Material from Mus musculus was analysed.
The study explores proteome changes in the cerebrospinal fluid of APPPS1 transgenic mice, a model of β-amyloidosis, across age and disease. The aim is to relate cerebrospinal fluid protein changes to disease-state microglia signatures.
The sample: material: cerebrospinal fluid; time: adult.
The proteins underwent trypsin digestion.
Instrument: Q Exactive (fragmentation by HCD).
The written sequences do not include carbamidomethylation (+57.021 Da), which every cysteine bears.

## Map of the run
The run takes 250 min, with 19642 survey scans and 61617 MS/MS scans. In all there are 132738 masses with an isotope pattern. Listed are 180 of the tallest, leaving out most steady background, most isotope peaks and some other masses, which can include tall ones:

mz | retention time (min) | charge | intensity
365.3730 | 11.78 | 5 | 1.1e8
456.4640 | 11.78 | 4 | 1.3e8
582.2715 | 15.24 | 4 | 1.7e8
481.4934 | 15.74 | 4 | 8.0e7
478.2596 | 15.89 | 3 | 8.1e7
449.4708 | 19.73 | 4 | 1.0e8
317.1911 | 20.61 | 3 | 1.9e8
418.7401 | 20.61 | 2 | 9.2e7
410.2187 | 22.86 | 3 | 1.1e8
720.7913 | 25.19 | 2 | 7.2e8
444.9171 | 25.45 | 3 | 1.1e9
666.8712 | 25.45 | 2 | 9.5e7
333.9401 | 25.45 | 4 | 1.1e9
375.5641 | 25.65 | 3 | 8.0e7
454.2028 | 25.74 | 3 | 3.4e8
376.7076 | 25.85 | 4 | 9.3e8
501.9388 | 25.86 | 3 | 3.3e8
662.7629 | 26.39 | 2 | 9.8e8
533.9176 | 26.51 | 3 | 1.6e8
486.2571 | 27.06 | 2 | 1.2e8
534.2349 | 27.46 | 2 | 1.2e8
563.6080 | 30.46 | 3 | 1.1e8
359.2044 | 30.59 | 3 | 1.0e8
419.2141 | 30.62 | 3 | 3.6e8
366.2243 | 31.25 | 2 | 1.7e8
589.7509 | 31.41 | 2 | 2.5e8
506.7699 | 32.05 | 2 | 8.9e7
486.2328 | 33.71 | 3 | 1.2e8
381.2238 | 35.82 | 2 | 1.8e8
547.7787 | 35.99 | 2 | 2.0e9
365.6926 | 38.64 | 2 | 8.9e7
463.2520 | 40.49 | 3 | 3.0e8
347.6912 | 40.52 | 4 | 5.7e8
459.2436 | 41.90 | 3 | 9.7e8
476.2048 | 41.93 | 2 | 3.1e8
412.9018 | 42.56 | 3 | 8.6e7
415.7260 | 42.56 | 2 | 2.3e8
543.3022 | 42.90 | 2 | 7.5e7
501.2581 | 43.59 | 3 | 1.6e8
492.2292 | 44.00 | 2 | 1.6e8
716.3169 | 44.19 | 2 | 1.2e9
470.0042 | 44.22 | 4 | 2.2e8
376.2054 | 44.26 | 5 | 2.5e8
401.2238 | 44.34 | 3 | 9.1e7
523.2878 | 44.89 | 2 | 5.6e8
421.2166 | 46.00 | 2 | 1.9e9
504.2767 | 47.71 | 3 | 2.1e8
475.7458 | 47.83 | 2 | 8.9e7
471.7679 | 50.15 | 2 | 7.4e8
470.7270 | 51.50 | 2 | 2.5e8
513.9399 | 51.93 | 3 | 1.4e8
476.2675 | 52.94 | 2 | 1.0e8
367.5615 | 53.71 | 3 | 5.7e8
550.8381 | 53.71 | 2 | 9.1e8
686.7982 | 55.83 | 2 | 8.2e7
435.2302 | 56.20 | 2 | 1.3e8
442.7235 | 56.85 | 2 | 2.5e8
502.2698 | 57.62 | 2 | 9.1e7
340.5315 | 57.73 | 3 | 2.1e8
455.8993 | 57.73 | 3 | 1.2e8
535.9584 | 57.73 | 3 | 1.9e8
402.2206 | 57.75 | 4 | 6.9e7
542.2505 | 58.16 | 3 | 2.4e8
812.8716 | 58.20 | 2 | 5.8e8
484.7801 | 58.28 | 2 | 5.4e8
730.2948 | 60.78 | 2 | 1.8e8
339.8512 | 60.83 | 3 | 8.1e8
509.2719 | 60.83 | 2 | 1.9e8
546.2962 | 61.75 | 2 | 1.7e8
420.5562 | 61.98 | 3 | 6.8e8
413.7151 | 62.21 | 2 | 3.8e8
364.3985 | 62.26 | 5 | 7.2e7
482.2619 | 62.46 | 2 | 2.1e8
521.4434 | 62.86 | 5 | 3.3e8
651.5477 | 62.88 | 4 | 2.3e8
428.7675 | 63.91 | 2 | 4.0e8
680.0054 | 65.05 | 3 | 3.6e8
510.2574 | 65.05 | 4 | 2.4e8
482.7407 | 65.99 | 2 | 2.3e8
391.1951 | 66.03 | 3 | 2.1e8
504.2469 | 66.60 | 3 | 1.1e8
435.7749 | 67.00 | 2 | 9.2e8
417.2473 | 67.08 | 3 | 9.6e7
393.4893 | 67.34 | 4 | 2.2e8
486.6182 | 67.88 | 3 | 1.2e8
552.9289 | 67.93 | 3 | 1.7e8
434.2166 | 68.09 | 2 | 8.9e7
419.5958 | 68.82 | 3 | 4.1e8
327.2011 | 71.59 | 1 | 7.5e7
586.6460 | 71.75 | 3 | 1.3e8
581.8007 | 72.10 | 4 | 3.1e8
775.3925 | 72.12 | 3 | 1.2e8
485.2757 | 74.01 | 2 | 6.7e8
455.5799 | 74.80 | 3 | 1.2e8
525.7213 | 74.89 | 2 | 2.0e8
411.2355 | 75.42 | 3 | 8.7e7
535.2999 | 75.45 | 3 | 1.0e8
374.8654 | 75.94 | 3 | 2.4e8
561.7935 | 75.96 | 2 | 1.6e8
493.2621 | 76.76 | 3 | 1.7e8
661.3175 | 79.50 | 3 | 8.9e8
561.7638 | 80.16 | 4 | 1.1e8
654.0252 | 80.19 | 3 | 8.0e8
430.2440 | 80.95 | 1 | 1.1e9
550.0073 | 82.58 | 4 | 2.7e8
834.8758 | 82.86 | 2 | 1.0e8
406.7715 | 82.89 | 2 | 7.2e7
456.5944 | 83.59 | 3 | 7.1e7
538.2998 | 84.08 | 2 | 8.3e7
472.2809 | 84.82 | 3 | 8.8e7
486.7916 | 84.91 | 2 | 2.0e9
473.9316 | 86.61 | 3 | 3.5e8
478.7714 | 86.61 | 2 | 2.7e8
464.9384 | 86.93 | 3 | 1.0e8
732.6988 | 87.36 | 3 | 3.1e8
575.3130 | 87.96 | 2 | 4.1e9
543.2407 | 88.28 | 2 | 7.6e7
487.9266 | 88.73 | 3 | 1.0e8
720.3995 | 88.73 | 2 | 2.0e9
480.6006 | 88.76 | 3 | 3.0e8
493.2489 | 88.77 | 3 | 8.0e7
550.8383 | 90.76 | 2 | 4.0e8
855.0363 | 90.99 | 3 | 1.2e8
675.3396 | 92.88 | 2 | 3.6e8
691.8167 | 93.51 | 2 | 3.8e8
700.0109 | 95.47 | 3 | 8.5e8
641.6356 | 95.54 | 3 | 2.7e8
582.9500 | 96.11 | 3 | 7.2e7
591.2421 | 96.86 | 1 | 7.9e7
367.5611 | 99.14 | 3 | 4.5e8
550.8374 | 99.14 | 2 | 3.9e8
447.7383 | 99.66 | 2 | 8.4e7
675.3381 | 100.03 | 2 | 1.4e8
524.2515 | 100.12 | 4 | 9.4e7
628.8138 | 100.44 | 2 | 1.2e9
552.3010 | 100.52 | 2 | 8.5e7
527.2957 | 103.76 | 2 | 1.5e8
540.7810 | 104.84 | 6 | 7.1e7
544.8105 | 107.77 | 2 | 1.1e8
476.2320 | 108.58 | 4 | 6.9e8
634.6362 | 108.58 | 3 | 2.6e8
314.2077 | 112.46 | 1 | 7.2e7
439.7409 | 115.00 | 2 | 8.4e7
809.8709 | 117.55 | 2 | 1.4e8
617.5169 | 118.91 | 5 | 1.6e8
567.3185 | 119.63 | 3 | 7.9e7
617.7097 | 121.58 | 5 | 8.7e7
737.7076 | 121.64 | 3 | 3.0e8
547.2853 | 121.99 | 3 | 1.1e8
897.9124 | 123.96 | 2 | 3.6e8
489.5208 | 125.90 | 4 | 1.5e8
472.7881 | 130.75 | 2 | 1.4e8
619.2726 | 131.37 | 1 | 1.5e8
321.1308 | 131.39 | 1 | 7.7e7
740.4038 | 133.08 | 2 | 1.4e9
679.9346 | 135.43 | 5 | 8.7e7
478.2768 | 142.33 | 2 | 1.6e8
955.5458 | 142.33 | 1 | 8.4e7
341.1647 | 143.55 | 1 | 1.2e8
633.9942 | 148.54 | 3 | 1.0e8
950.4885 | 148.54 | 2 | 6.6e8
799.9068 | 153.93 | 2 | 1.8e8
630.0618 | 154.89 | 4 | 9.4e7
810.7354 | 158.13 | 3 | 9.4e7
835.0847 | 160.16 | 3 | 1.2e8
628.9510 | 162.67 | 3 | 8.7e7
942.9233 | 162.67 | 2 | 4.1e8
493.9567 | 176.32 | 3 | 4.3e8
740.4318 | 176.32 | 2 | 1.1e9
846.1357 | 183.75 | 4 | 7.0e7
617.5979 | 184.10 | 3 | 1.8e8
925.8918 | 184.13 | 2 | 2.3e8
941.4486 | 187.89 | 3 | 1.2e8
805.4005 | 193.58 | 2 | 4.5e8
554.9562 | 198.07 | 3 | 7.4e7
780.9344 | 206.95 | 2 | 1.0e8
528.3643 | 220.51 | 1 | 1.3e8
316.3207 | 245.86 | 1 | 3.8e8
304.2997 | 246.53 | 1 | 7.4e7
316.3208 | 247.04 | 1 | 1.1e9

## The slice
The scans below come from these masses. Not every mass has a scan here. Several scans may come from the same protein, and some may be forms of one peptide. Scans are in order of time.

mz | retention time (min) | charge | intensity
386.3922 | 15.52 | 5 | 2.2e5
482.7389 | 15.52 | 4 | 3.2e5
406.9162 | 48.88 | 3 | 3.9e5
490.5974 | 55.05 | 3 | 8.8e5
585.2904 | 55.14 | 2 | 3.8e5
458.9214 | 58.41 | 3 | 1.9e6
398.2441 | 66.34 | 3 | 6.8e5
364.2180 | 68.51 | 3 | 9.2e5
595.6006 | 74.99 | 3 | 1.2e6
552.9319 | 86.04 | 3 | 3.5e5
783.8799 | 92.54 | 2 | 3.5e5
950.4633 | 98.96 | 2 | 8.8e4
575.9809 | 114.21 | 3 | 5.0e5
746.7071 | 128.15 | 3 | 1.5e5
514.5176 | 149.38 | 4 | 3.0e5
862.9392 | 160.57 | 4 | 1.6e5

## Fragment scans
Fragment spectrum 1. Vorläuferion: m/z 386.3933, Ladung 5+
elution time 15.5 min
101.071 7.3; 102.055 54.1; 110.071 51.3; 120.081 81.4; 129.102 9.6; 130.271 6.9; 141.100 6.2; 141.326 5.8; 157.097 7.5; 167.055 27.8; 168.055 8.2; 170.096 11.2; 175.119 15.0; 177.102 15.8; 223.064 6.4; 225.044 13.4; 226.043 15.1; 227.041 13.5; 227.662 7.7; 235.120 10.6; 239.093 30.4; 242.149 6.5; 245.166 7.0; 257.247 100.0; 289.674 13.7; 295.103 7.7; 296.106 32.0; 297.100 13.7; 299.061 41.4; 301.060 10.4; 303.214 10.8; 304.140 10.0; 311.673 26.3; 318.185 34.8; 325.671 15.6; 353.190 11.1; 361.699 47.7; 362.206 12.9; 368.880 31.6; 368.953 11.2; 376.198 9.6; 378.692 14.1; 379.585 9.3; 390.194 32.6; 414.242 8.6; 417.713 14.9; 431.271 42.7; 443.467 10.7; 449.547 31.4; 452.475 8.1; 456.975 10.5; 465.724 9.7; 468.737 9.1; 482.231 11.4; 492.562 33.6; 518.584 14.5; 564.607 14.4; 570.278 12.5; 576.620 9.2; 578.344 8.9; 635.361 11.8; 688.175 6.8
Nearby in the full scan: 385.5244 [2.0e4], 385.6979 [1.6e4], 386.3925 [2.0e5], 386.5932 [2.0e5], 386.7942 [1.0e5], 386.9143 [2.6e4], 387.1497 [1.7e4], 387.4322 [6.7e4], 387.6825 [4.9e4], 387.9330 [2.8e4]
Best candidate: SPHVRQEEENSGFQKR - almost certain, 99%
From: Coagulation factor V (F5, O88783)
Fragment annotation: 120.081 is imm. F; 102.055 is imm. E; 110.071 is imm. H; 361.699 is y6^2; 431.271 is y3; 318.185 is y5^2; 175.119 is y1; 417.713 is b7^2; 289.674 is y4^2; 635.361 is y5; 482.231 is b8^2; 353.190 is b6^2; 303.214 is y2; 304.140 is b3-H2O; 578.344 is y4; 414.242 is y3-NH3; 157.097 is a2; 101.071 is imm. Q

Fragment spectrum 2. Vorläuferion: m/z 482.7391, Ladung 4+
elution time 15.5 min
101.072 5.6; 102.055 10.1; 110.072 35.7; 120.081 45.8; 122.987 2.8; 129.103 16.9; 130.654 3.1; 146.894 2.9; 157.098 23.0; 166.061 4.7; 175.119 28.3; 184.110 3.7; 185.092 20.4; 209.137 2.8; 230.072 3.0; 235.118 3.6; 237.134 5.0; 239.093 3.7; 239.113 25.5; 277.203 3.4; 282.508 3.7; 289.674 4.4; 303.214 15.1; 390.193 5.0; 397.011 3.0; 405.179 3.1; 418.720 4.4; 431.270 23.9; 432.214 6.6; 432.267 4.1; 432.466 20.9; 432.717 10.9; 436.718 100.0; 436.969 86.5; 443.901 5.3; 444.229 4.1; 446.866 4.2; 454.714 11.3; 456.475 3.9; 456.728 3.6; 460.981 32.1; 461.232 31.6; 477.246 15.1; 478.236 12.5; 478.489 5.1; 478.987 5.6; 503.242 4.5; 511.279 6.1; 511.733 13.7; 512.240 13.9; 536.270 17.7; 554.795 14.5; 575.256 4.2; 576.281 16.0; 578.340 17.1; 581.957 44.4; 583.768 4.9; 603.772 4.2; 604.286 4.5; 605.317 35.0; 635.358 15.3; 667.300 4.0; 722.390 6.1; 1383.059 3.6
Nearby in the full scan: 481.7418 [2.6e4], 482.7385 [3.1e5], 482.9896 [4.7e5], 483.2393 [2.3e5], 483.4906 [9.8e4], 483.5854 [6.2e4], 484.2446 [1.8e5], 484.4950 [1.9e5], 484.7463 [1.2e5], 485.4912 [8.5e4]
Same neutral mass as scan 1, at another charge and at about the same time. The peaks in common include scan 1's y1, y2, y3, y4, y4^2 and y5.
Best candidate: SPHVRQEEENSGFQKR - almost certain, 99%
From: Coagulation factor V (F5, O88783)
Fragment annotation: 436.718 is y14^4; 436.969 is y14^4 iso1; 120.081 is imm. F; 581.957 is y14^3; 110.072 is imm. H; 460.981 is y15^4; 461.232 is y15^4 iso1; 175.119 is y1; 431.270 is y3; 157.098 is a2; 185.092 is b2; 536.270 is y13^3; 578.340 is y4; 635.358 is y5; 303.214 is y2; 478.236 is p-H2O^4; 102.055 is imm. E; 722.390 is y6; 101.072 is imm. Q; 478.489 is p-NH3^4; 503.242 is y12^3; 289.674 is y4^2; 418.720 is y7^2; 603.772 is b10^2; 667.300 is b12-NH3^2

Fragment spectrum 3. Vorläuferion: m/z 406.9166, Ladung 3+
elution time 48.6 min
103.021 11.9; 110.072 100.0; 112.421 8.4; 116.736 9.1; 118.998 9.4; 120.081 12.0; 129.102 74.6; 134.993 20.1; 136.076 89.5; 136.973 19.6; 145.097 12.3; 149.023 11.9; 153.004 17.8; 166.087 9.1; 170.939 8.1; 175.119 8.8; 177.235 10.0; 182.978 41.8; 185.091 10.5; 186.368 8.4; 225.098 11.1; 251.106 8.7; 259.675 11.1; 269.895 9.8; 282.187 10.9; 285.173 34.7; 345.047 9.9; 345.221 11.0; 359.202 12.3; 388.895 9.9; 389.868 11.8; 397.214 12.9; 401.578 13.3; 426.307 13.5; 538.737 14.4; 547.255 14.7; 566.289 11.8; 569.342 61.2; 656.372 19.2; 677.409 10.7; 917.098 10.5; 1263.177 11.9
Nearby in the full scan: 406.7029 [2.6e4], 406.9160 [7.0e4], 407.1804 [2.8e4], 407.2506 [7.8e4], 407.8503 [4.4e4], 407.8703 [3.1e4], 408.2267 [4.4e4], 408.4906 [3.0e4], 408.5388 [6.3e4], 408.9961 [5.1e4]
Best candidate: KLALHSPLSPR - almost certain, 99%
From: Coagulation factor V (F5, O88783)
Fragment annotation: 110.072 is imm. H; 569.342 is y5; 285.173 is y5^2; 656.372 is y6; 426.307 is b4; 397.214 is y7^2; 359.202 is y3; 282.187 is b5^2; 175.119 is y1

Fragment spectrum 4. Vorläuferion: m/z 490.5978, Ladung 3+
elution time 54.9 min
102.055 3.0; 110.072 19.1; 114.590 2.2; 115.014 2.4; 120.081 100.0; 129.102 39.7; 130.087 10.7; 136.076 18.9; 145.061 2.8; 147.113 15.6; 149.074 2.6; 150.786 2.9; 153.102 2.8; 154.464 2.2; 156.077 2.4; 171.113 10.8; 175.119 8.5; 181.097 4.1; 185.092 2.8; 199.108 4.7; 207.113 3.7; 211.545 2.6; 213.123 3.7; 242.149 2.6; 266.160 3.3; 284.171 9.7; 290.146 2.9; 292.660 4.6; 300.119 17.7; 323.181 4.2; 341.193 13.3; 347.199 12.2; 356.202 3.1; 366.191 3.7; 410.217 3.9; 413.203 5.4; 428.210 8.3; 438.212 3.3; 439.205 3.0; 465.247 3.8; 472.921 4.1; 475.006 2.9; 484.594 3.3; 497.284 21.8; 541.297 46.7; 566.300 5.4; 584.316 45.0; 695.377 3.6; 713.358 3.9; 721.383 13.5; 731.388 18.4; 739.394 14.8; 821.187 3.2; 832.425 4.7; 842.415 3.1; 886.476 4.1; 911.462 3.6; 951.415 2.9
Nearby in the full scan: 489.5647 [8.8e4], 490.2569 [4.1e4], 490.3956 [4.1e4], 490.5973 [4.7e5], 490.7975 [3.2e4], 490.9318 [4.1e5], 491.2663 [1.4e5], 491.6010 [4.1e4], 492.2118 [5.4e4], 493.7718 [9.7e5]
Best candidate: KPSDLPTFSGVGHK - almost certain, 99%
From: Coagulation factor V (F5, O88783)
Fragment annotation: 120.081 is imm. F; 541.297 is b5; 584.316 is y6; 129.102 is y1-H2O; 497.284 is y5; 110.072 is imm. H; 731.388 is y7; 300.119 is int PSD; 147.113 is y1; 739.394 is b7; 721.383 is b7-H2O; 341.193 is y3; 171.113 is int PT-CO; 130.087 is y1-NH3; 284.171 is y2; 428.210 is b4; 566.300 is y6-H2O; 413.203 is int PSDL; 832.425 is y8; 199.108 is int PT; 292.660 is y6^2; 323.181 is y3-H2O; 181.097 is int PT-H2O; 886.476 is b8; 465.247 is y9^2; 366.191 is y7^2; 911.462 is y9-H2O; 266.160 is y2-H2O; 484.594 is p-H2O^3; 145.061 is int SG; 185.092 is int PS

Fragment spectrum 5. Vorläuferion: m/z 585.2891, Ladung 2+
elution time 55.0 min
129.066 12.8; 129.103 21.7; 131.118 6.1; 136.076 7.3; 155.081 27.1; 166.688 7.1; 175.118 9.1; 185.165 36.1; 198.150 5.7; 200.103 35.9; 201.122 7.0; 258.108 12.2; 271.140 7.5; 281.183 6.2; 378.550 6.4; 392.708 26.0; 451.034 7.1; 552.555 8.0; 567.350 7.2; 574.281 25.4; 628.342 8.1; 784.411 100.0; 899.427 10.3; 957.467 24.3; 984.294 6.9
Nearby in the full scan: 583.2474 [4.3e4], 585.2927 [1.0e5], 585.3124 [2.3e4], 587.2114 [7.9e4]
Best candidate: GAAADPLCAPAR - almost certain, 99%
From: Neurexin-2 (Nrxn2, E9Q7X7)
Fragment annotation: 784.411 is y7; 200.103 is b3; 392.708 is y7^2; 574.281 is y5; 129.066 is b2; 258.108 is int AAD; 899.427 is y8; 175.118 is y1; 271.140 is b4

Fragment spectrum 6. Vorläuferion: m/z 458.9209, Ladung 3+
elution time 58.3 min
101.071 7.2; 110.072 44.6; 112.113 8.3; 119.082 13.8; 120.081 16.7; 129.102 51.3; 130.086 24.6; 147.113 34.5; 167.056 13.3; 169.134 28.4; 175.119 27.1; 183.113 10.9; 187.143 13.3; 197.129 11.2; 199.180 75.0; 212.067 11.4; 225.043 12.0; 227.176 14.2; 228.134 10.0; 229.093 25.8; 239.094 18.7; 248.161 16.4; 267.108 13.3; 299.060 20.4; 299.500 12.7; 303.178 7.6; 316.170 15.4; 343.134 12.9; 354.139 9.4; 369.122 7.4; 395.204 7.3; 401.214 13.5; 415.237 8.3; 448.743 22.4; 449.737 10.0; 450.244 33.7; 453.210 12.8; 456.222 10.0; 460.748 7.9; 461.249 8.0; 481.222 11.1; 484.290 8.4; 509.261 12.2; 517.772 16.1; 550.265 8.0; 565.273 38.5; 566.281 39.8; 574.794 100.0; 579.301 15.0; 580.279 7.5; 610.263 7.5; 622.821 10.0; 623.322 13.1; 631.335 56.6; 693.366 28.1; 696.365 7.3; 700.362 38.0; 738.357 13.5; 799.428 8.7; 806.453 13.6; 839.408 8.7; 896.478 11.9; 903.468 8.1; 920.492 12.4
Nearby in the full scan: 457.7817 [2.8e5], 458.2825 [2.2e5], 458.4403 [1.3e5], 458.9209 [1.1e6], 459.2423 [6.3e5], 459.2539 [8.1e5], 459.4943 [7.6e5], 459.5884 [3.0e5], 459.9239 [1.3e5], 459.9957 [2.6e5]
Best candidate: IINNNLKDFQR - almost certain, 99%
From: Coagulation factor V (F5, O88783)
Fragment annotation: 574.794 is y9^2; 199.180 is a2; 631.335 is y10^2; 566.281 is y9-NH3^2; 565.273 is y4; 450.244 is y3; 693.366 is y5; 175.119 is y1; 229.093 is int NN; 120.081 is imm. F; 517.772 is y8^2; 227.176 is b2; 806.453 is y6; 623.322 is y10-NH3^2 iso1; 343.134 is int NNN; 920.492 is y7; 509.261 is y8-NH3^2; 456.222 is int INNN; 228.134 is int IN; 622.821 is y10-NH3^2; 903.468 is y7-NH3; 461.249 is y7^2 iso1; 460.748 is y7^2; 303.178 is y2; 101.071 is imm. Q

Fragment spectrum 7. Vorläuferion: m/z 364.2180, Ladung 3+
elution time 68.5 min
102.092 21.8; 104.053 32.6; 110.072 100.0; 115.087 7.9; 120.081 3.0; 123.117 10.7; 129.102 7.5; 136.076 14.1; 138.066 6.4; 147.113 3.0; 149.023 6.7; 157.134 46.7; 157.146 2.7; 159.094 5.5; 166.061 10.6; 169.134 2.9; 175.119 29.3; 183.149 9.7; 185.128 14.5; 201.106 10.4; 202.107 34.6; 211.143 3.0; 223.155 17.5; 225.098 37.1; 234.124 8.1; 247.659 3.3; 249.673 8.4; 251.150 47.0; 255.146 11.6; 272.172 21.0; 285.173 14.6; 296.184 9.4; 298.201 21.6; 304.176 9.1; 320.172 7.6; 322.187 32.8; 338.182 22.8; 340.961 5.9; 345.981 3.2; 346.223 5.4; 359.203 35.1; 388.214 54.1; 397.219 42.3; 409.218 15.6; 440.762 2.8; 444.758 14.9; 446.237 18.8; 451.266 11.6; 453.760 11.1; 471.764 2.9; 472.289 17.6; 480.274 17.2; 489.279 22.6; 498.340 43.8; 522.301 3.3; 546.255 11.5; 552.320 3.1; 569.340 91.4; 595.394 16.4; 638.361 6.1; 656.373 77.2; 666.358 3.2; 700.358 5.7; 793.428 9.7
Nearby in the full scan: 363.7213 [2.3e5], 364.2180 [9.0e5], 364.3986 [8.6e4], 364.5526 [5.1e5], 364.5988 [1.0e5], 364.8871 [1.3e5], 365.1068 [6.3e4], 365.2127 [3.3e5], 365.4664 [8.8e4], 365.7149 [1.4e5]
Against scan 3, this peptide measures about 128.10 Da lighter. Recurring here: scan 3's y1, y3, y5, y5^2, y6 and y7^2.
Best candidate: LALHSPLSPR - almost certain, 99%
From: Coagulation factor V (F5, O88783)
Fragment annotation: 110.072 is imm. H; 569.340 is y5; 656.373 is y6; 388.214 is y7-H2O^2; 251.150 is int LH; 157.134 is a2; 397.219 is y7^2; 225.098 is int HS; 359.203 is y3; 322.187 is int ALH; 175.119 is y1; 338.182 is int LHS; 489.279 is y9^2; 272.172 is y2; 472.289 is y4; 223.155 is int LH-CO; 480.274 is y9-H2O^2; 409.218 is int ALHS; 444.758 is y8-H2O^2; 285.173 is y5^2; 185.128 is b2; 255.146 is y2-NH3; 453.760 is y8^2; 183.149 is int PL-CO; 793.428 is y7; 320.172 is int LHS-H2O; 638.361 is y6-H2O; 522.301 is b5; 211.143 is int PL

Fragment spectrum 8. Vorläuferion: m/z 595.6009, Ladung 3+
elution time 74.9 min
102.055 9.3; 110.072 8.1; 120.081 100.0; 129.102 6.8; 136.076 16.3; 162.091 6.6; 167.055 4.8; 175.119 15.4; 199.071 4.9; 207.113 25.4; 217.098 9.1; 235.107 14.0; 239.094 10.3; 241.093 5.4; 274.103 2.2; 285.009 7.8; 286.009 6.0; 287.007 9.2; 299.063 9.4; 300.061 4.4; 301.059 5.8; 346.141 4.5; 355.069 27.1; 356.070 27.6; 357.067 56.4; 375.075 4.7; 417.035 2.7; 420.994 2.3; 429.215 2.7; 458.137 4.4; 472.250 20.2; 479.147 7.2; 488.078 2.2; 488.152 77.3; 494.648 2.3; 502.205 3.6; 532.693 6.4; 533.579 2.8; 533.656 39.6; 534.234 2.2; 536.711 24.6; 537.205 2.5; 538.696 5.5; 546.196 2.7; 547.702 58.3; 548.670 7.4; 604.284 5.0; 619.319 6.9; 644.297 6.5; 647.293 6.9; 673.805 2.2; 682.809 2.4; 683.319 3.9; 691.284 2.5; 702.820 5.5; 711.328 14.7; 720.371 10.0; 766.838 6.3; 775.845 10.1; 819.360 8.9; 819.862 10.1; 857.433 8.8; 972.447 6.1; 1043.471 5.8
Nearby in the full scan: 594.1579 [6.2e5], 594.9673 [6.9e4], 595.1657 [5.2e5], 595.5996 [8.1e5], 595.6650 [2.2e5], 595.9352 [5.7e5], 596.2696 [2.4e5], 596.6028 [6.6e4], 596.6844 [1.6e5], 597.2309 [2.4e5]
Best candidate: FSEGASYADHTFPAER - almost certain, 99%
From: Coagulation factor V (F5, O88783)
Fragment annotation: 120.081 is imm. F; 207.113 is a2; 472.250 is y4; 136.076 is imm. Y; 175.119 is y1; 711.328 is y13^2; 235.107 is b2; 775.845 is y14^2; 819.862 is y15^2 iso1; 720.371 is y6; 102.055 is imm. E; 217.098 is b2-H2O; 819.360 is y15^2; 857.433 is y7; 110.072 is imm. H; 619.319 is y5; 647.293 is y11^2; 766.838 is y14-H2O^2; 972.447 is y8; 1043.471 is y9; 702.820 is y13-NH3^2; 346.141 is b3-H2O; 429.215 is y7^2; 682.809 is y12^2; 274.103 is int SEG; 673.805 is y12-H2O^2

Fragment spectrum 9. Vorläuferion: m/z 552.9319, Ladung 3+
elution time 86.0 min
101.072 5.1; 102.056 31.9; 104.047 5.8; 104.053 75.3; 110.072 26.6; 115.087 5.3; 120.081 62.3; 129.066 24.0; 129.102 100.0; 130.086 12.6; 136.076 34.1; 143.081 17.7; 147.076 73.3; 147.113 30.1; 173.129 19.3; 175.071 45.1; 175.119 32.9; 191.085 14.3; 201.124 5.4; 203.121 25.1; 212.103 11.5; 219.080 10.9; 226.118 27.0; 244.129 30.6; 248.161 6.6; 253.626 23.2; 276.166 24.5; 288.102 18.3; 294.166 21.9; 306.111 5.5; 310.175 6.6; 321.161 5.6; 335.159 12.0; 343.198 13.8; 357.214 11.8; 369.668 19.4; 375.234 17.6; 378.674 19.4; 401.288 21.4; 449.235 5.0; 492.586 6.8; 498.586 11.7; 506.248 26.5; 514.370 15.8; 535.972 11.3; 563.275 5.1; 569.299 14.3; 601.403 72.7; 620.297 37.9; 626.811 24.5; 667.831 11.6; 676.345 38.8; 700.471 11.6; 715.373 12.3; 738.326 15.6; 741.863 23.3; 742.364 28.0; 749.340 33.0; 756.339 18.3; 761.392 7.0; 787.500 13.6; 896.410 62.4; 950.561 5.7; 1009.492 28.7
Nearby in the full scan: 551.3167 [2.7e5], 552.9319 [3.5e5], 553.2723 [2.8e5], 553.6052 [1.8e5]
Best candidate: SSMVDKIFEGNSNTK - highly likely, 90%
From: Coagulation factor V (F5, O88783)
Fragment annotation: 129.102 is y1-H2O; 104.053 is imm. M; 147.076 is a2; 896.410 is y8; 120.081 is imm. F; 175.071 is b2; 676.345 is y12^2; 620.297 is y6; 749.340 is y7; 102.056 is imm. E; 244.129 is int DK; 147.113 is y1; 1009.492 is y9; 742.364 is y13^2 iso1; 626.811 is y11^2; 741.863 is y13^2; 288.102 is b3-H2O; 191.085 is int SM-CO; 569.299 is y10^2; 343.198 is int VDK; 130.086 is y1-NH3; 357.214 is int DKI; 667.831 is y12-NH3^2; 219.080 is int SM; 761.392 is b7; 248.161 is y2; 306.111 is b3; 563.275 is y5; 449.235 is y4

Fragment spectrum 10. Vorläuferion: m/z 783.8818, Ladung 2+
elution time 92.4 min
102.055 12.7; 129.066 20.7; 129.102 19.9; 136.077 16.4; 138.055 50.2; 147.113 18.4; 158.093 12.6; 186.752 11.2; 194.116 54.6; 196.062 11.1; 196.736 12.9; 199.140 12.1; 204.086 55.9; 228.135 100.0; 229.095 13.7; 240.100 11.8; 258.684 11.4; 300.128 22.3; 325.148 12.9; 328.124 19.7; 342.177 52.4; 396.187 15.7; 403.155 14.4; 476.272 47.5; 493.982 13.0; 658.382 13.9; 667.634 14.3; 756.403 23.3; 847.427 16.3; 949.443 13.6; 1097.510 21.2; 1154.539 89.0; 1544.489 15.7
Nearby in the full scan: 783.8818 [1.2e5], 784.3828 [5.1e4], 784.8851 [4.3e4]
Best candidate: LNNAGSYNAWSIEK - almost certain, 99%
From: Coagulation factor V (F5, O88783)
Fragment annotation: 228.135 is b2; 1154.539 is y10; 342.177 is b3; 476.272 is y4; 300.128 is int NNA; 1097.510 is y9; 129.066 is int AG; 129.102 is y1-H2O; 147.113 is y1; 136.077 is imm. Y; 847.427 is y7; 396.187 is b4-NH3; 325.148 is b3-NH3; 102.055 is imm. E

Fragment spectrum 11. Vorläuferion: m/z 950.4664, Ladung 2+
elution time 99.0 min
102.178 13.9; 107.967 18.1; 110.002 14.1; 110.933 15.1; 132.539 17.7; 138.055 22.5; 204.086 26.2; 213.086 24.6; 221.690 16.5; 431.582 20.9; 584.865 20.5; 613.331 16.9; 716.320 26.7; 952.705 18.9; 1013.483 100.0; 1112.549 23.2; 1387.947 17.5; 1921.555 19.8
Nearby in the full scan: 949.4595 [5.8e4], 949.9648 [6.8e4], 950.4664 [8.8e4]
Best candidate: TSSPDLGQVPLSPDDNQK via the M+2 peak - about even, 60%
From: Coagulation factor V (F5, O88783), if the peptide is right
Fragment annotation: 1013.483 is y9; 716.320 is y6; 1112.549 is y10

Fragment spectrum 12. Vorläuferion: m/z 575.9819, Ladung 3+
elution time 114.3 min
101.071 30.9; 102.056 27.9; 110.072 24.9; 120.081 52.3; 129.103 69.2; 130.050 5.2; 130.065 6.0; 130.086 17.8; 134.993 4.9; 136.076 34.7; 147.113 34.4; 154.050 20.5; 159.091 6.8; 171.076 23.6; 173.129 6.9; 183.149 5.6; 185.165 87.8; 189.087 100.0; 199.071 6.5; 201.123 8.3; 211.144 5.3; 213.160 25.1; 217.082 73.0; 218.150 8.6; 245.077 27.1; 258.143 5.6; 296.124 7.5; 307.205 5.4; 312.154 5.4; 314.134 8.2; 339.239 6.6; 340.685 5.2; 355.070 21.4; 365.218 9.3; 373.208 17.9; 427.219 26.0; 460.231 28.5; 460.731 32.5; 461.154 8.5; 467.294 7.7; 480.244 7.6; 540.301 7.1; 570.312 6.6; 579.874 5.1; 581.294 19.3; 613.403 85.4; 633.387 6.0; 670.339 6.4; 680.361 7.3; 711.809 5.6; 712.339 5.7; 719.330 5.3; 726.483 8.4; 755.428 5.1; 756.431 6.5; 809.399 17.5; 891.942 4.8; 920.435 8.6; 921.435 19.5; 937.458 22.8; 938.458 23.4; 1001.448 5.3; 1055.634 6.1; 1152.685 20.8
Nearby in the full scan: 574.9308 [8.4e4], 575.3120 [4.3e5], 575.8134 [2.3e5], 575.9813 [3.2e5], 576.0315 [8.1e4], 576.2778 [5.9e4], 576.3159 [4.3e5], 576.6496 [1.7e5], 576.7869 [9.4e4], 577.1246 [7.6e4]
Best candidate: SEEDIPSELIPLKQK - almost certain, 99%
From: Coagulation factor V (F5, O88783)
Fragment annotation: 189.087 is a2; 613.403 is y5; 217.082 is b2; 129.103 is y1-H2O; 147.113 is y1; 101.071 is imm. Q; 102.056 is imm. E; 427.219 is int IPSE; 1152.685 is y10; 130.086 is y1-NH3; 461.154 is b4; 726.483 is y6; 314.134 is int PSE; 467.294 is int PLKQ; 296.124 is int PSE-H2O; 540.301 is int PSELI; 339.239 is int PLK; 570.312 is p-NH3^3; 199.071 is b2-H2O; 1055.634 is y9; 633.387 is y11^2; 258.143 is y2-NH3; 307.205 is y5^2; 755.428 is y13^2
Likely also present: LVQEVTDFAK (2+), giving 213.160 is b2; 218.150 is y2; 365.218 is y3; 480.244 is y4; 581.294 is y5; 680.361 is y6; 809.399 is y7; 937.458 is y8

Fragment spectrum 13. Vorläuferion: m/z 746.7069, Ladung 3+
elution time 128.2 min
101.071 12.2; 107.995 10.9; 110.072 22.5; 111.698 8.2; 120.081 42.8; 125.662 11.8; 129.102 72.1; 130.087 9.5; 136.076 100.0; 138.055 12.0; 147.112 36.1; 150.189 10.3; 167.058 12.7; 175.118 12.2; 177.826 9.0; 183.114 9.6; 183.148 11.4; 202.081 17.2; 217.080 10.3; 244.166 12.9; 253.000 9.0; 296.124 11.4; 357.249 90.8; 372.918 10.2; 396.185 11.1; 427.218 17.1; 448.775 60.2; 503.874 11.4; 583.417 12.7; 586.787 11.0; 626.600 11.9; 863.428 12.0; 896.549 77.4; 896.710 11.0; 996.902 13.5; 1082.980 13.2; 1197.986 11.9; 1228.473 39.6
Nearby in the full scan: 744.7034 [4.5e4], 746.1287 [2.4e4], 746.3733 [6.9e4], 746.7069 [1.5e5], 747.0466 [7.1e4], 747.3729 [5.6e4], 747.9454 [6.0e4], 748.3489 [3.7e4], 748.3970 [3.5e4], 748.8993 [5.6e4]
Best candidate: NSYSGMKSEEDIPSELIPLK via the M+1 peak - highly likely, 90%
From: Coagulation factor V (F5, O88783)
Fragment annotation: 136.076 is imm. Y; 357.249 is y3; 896.549 is y8; 129.102 is y1-H2O; 448.775 is y8^2; 1228.473 is b11; 147.112 is y1; 202.081 is b2; 427.218 is int IPSE; 583.417 is y5; 217.080 is int SE; 130.087 is y1-NH3

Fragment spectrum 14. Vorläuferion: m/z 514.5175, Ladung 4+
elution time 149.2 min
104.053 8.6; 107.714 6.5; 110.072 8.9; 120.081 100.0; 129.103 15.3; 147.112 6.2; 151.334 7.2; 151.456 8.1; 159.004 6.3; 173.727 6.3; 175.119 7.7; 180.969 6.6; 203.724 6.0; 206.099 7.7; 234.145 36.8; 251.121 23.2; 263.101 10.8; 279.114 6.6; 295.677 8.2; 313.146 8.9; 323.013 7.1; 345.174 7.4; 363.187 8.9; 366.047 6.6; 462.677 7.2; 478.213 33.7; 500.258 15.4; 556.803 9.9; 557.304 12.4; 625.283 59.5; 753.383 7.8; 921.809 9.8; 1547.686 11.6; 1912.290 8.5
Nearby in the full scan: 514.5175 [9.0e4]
Best candidate: MFDKQHVLLFAVFDESK via the M+1 peak - almost certain, 99%
From: Coagulation factor V (F5, O88783)
Fragment annotation: 120.081 is imm. F; 625.283 is y5; 234.145 is y2; 478.213 is y4; 251.121 is a2; 500.258 is b8^2; 129.103 is y1-H2O; 557.304 is b9^2 iso1; 263.101 is int FD; 556.803 is b9^2; 110.072 is imm. H; 313.146 is y5^2; 363.187 is y3; 104.053 is imm. M; 345.174 is y3-H2O; 279.114 is b2; 147.112 is y1

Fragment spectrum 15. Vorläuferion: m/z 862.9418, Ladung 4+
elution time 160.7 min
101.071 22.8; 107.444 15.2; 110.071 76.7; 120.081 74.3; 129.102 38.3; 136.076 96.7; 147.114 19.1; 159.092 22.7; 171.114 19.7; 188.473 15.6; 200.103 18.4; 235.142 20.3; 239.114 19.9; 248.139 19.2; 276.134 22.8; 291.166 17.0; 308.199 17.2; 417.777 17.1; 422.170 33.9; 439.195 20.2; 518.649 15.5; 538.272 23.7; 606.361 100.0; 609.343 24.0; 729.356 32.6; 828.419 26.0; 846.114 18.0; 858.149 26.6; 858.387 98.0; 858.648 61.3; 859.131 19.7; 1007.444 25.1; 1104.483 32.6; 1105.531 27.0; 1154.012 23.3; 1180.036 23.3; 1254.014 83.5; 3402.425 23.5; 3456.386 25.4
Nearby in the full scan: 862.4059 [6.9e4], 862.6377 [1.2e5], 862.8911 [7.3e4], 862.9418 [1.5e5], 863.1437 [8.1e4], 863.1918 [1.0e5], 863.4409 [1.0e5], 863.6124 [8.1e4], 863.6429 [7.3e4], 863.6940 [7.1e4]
Best candidate: QFYVAAQGILWNYHPEPTDPSLNSIPSFKK via the M+1 peak - about even, 60%
From: Coagulation factor V (F5, O88783), if the peptide is right
Fragment annotation: 606.361 is y5; 136.076 is imm. Y; 110.071 is imm. H; 120.081 is imm. F; 129.102 is y1-H2O; 422.170 is b3-NH3; 609.343 is y11^2; 538.272 is b4; 276.134 is b2; 101.071 is a1; 159.092 is imm. W; 439.195 is b3; 171.114 is int VA; 248.139 is a2; 147.114 is y1; 200.103 is int AQ

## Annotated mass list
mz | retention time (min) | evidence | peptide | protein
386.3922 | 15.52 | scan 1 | SPHVRQEEENSGFQKR | F5
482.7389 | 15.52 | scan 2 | SPHVRQEEENSGFQKR | F5
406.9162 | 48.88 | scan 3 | KLALHSPLSPR | F5
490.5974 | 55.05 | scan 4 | KPSDLPTFSGVGHK | F5
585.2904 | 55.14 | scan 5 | GAAADPLCAPAR | Nrxn2
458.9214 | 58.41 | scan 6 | IINNNLKDFQR | F5
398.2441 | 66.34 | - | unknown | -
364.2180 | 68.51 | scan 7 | LALHSPLSPR | F5
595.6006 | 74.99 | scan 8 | FSEGASYADHTFPAER | F5
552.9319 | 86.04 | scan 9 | SSMVDKIFEGNSNTK | F5
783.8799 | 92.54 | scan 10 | LNNAGSYNAWSIEK | F5
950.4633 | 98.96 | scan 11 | TSSPDLGQVPLSPDDNQK via the M+2 peak (uncertain) | F5, if the peptide is right
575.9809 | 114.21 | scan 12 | SEEDIPSELIPLKQK | F5
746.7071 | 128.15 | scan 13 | NSYSGMKSEEDIPSELIPLK via the M+1 peak | F5
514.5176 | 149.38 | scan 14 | MFDKQHVLLFAVFDESK via the M+1 peak | F5
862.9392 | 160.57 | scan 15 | QFYVAAQGILWNYHPEPTDPSLNSIPSFKK via the M+1 peak (uncertain) | F5, if the peptide is right

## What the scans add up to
- Scans 1, 2, 3, 4, 6, 7, 8, 9, 10, 12, 13 and 14: 11 peptides of Coagulation factor V (F5, O88783). These scans cover residues 121-136, 205-221, 783-793, 896-917, 976-1005, 1019-1029, 1898-1911 and 2130-2144 of its 2183 residues. Scans 11 and 15 may belong here too.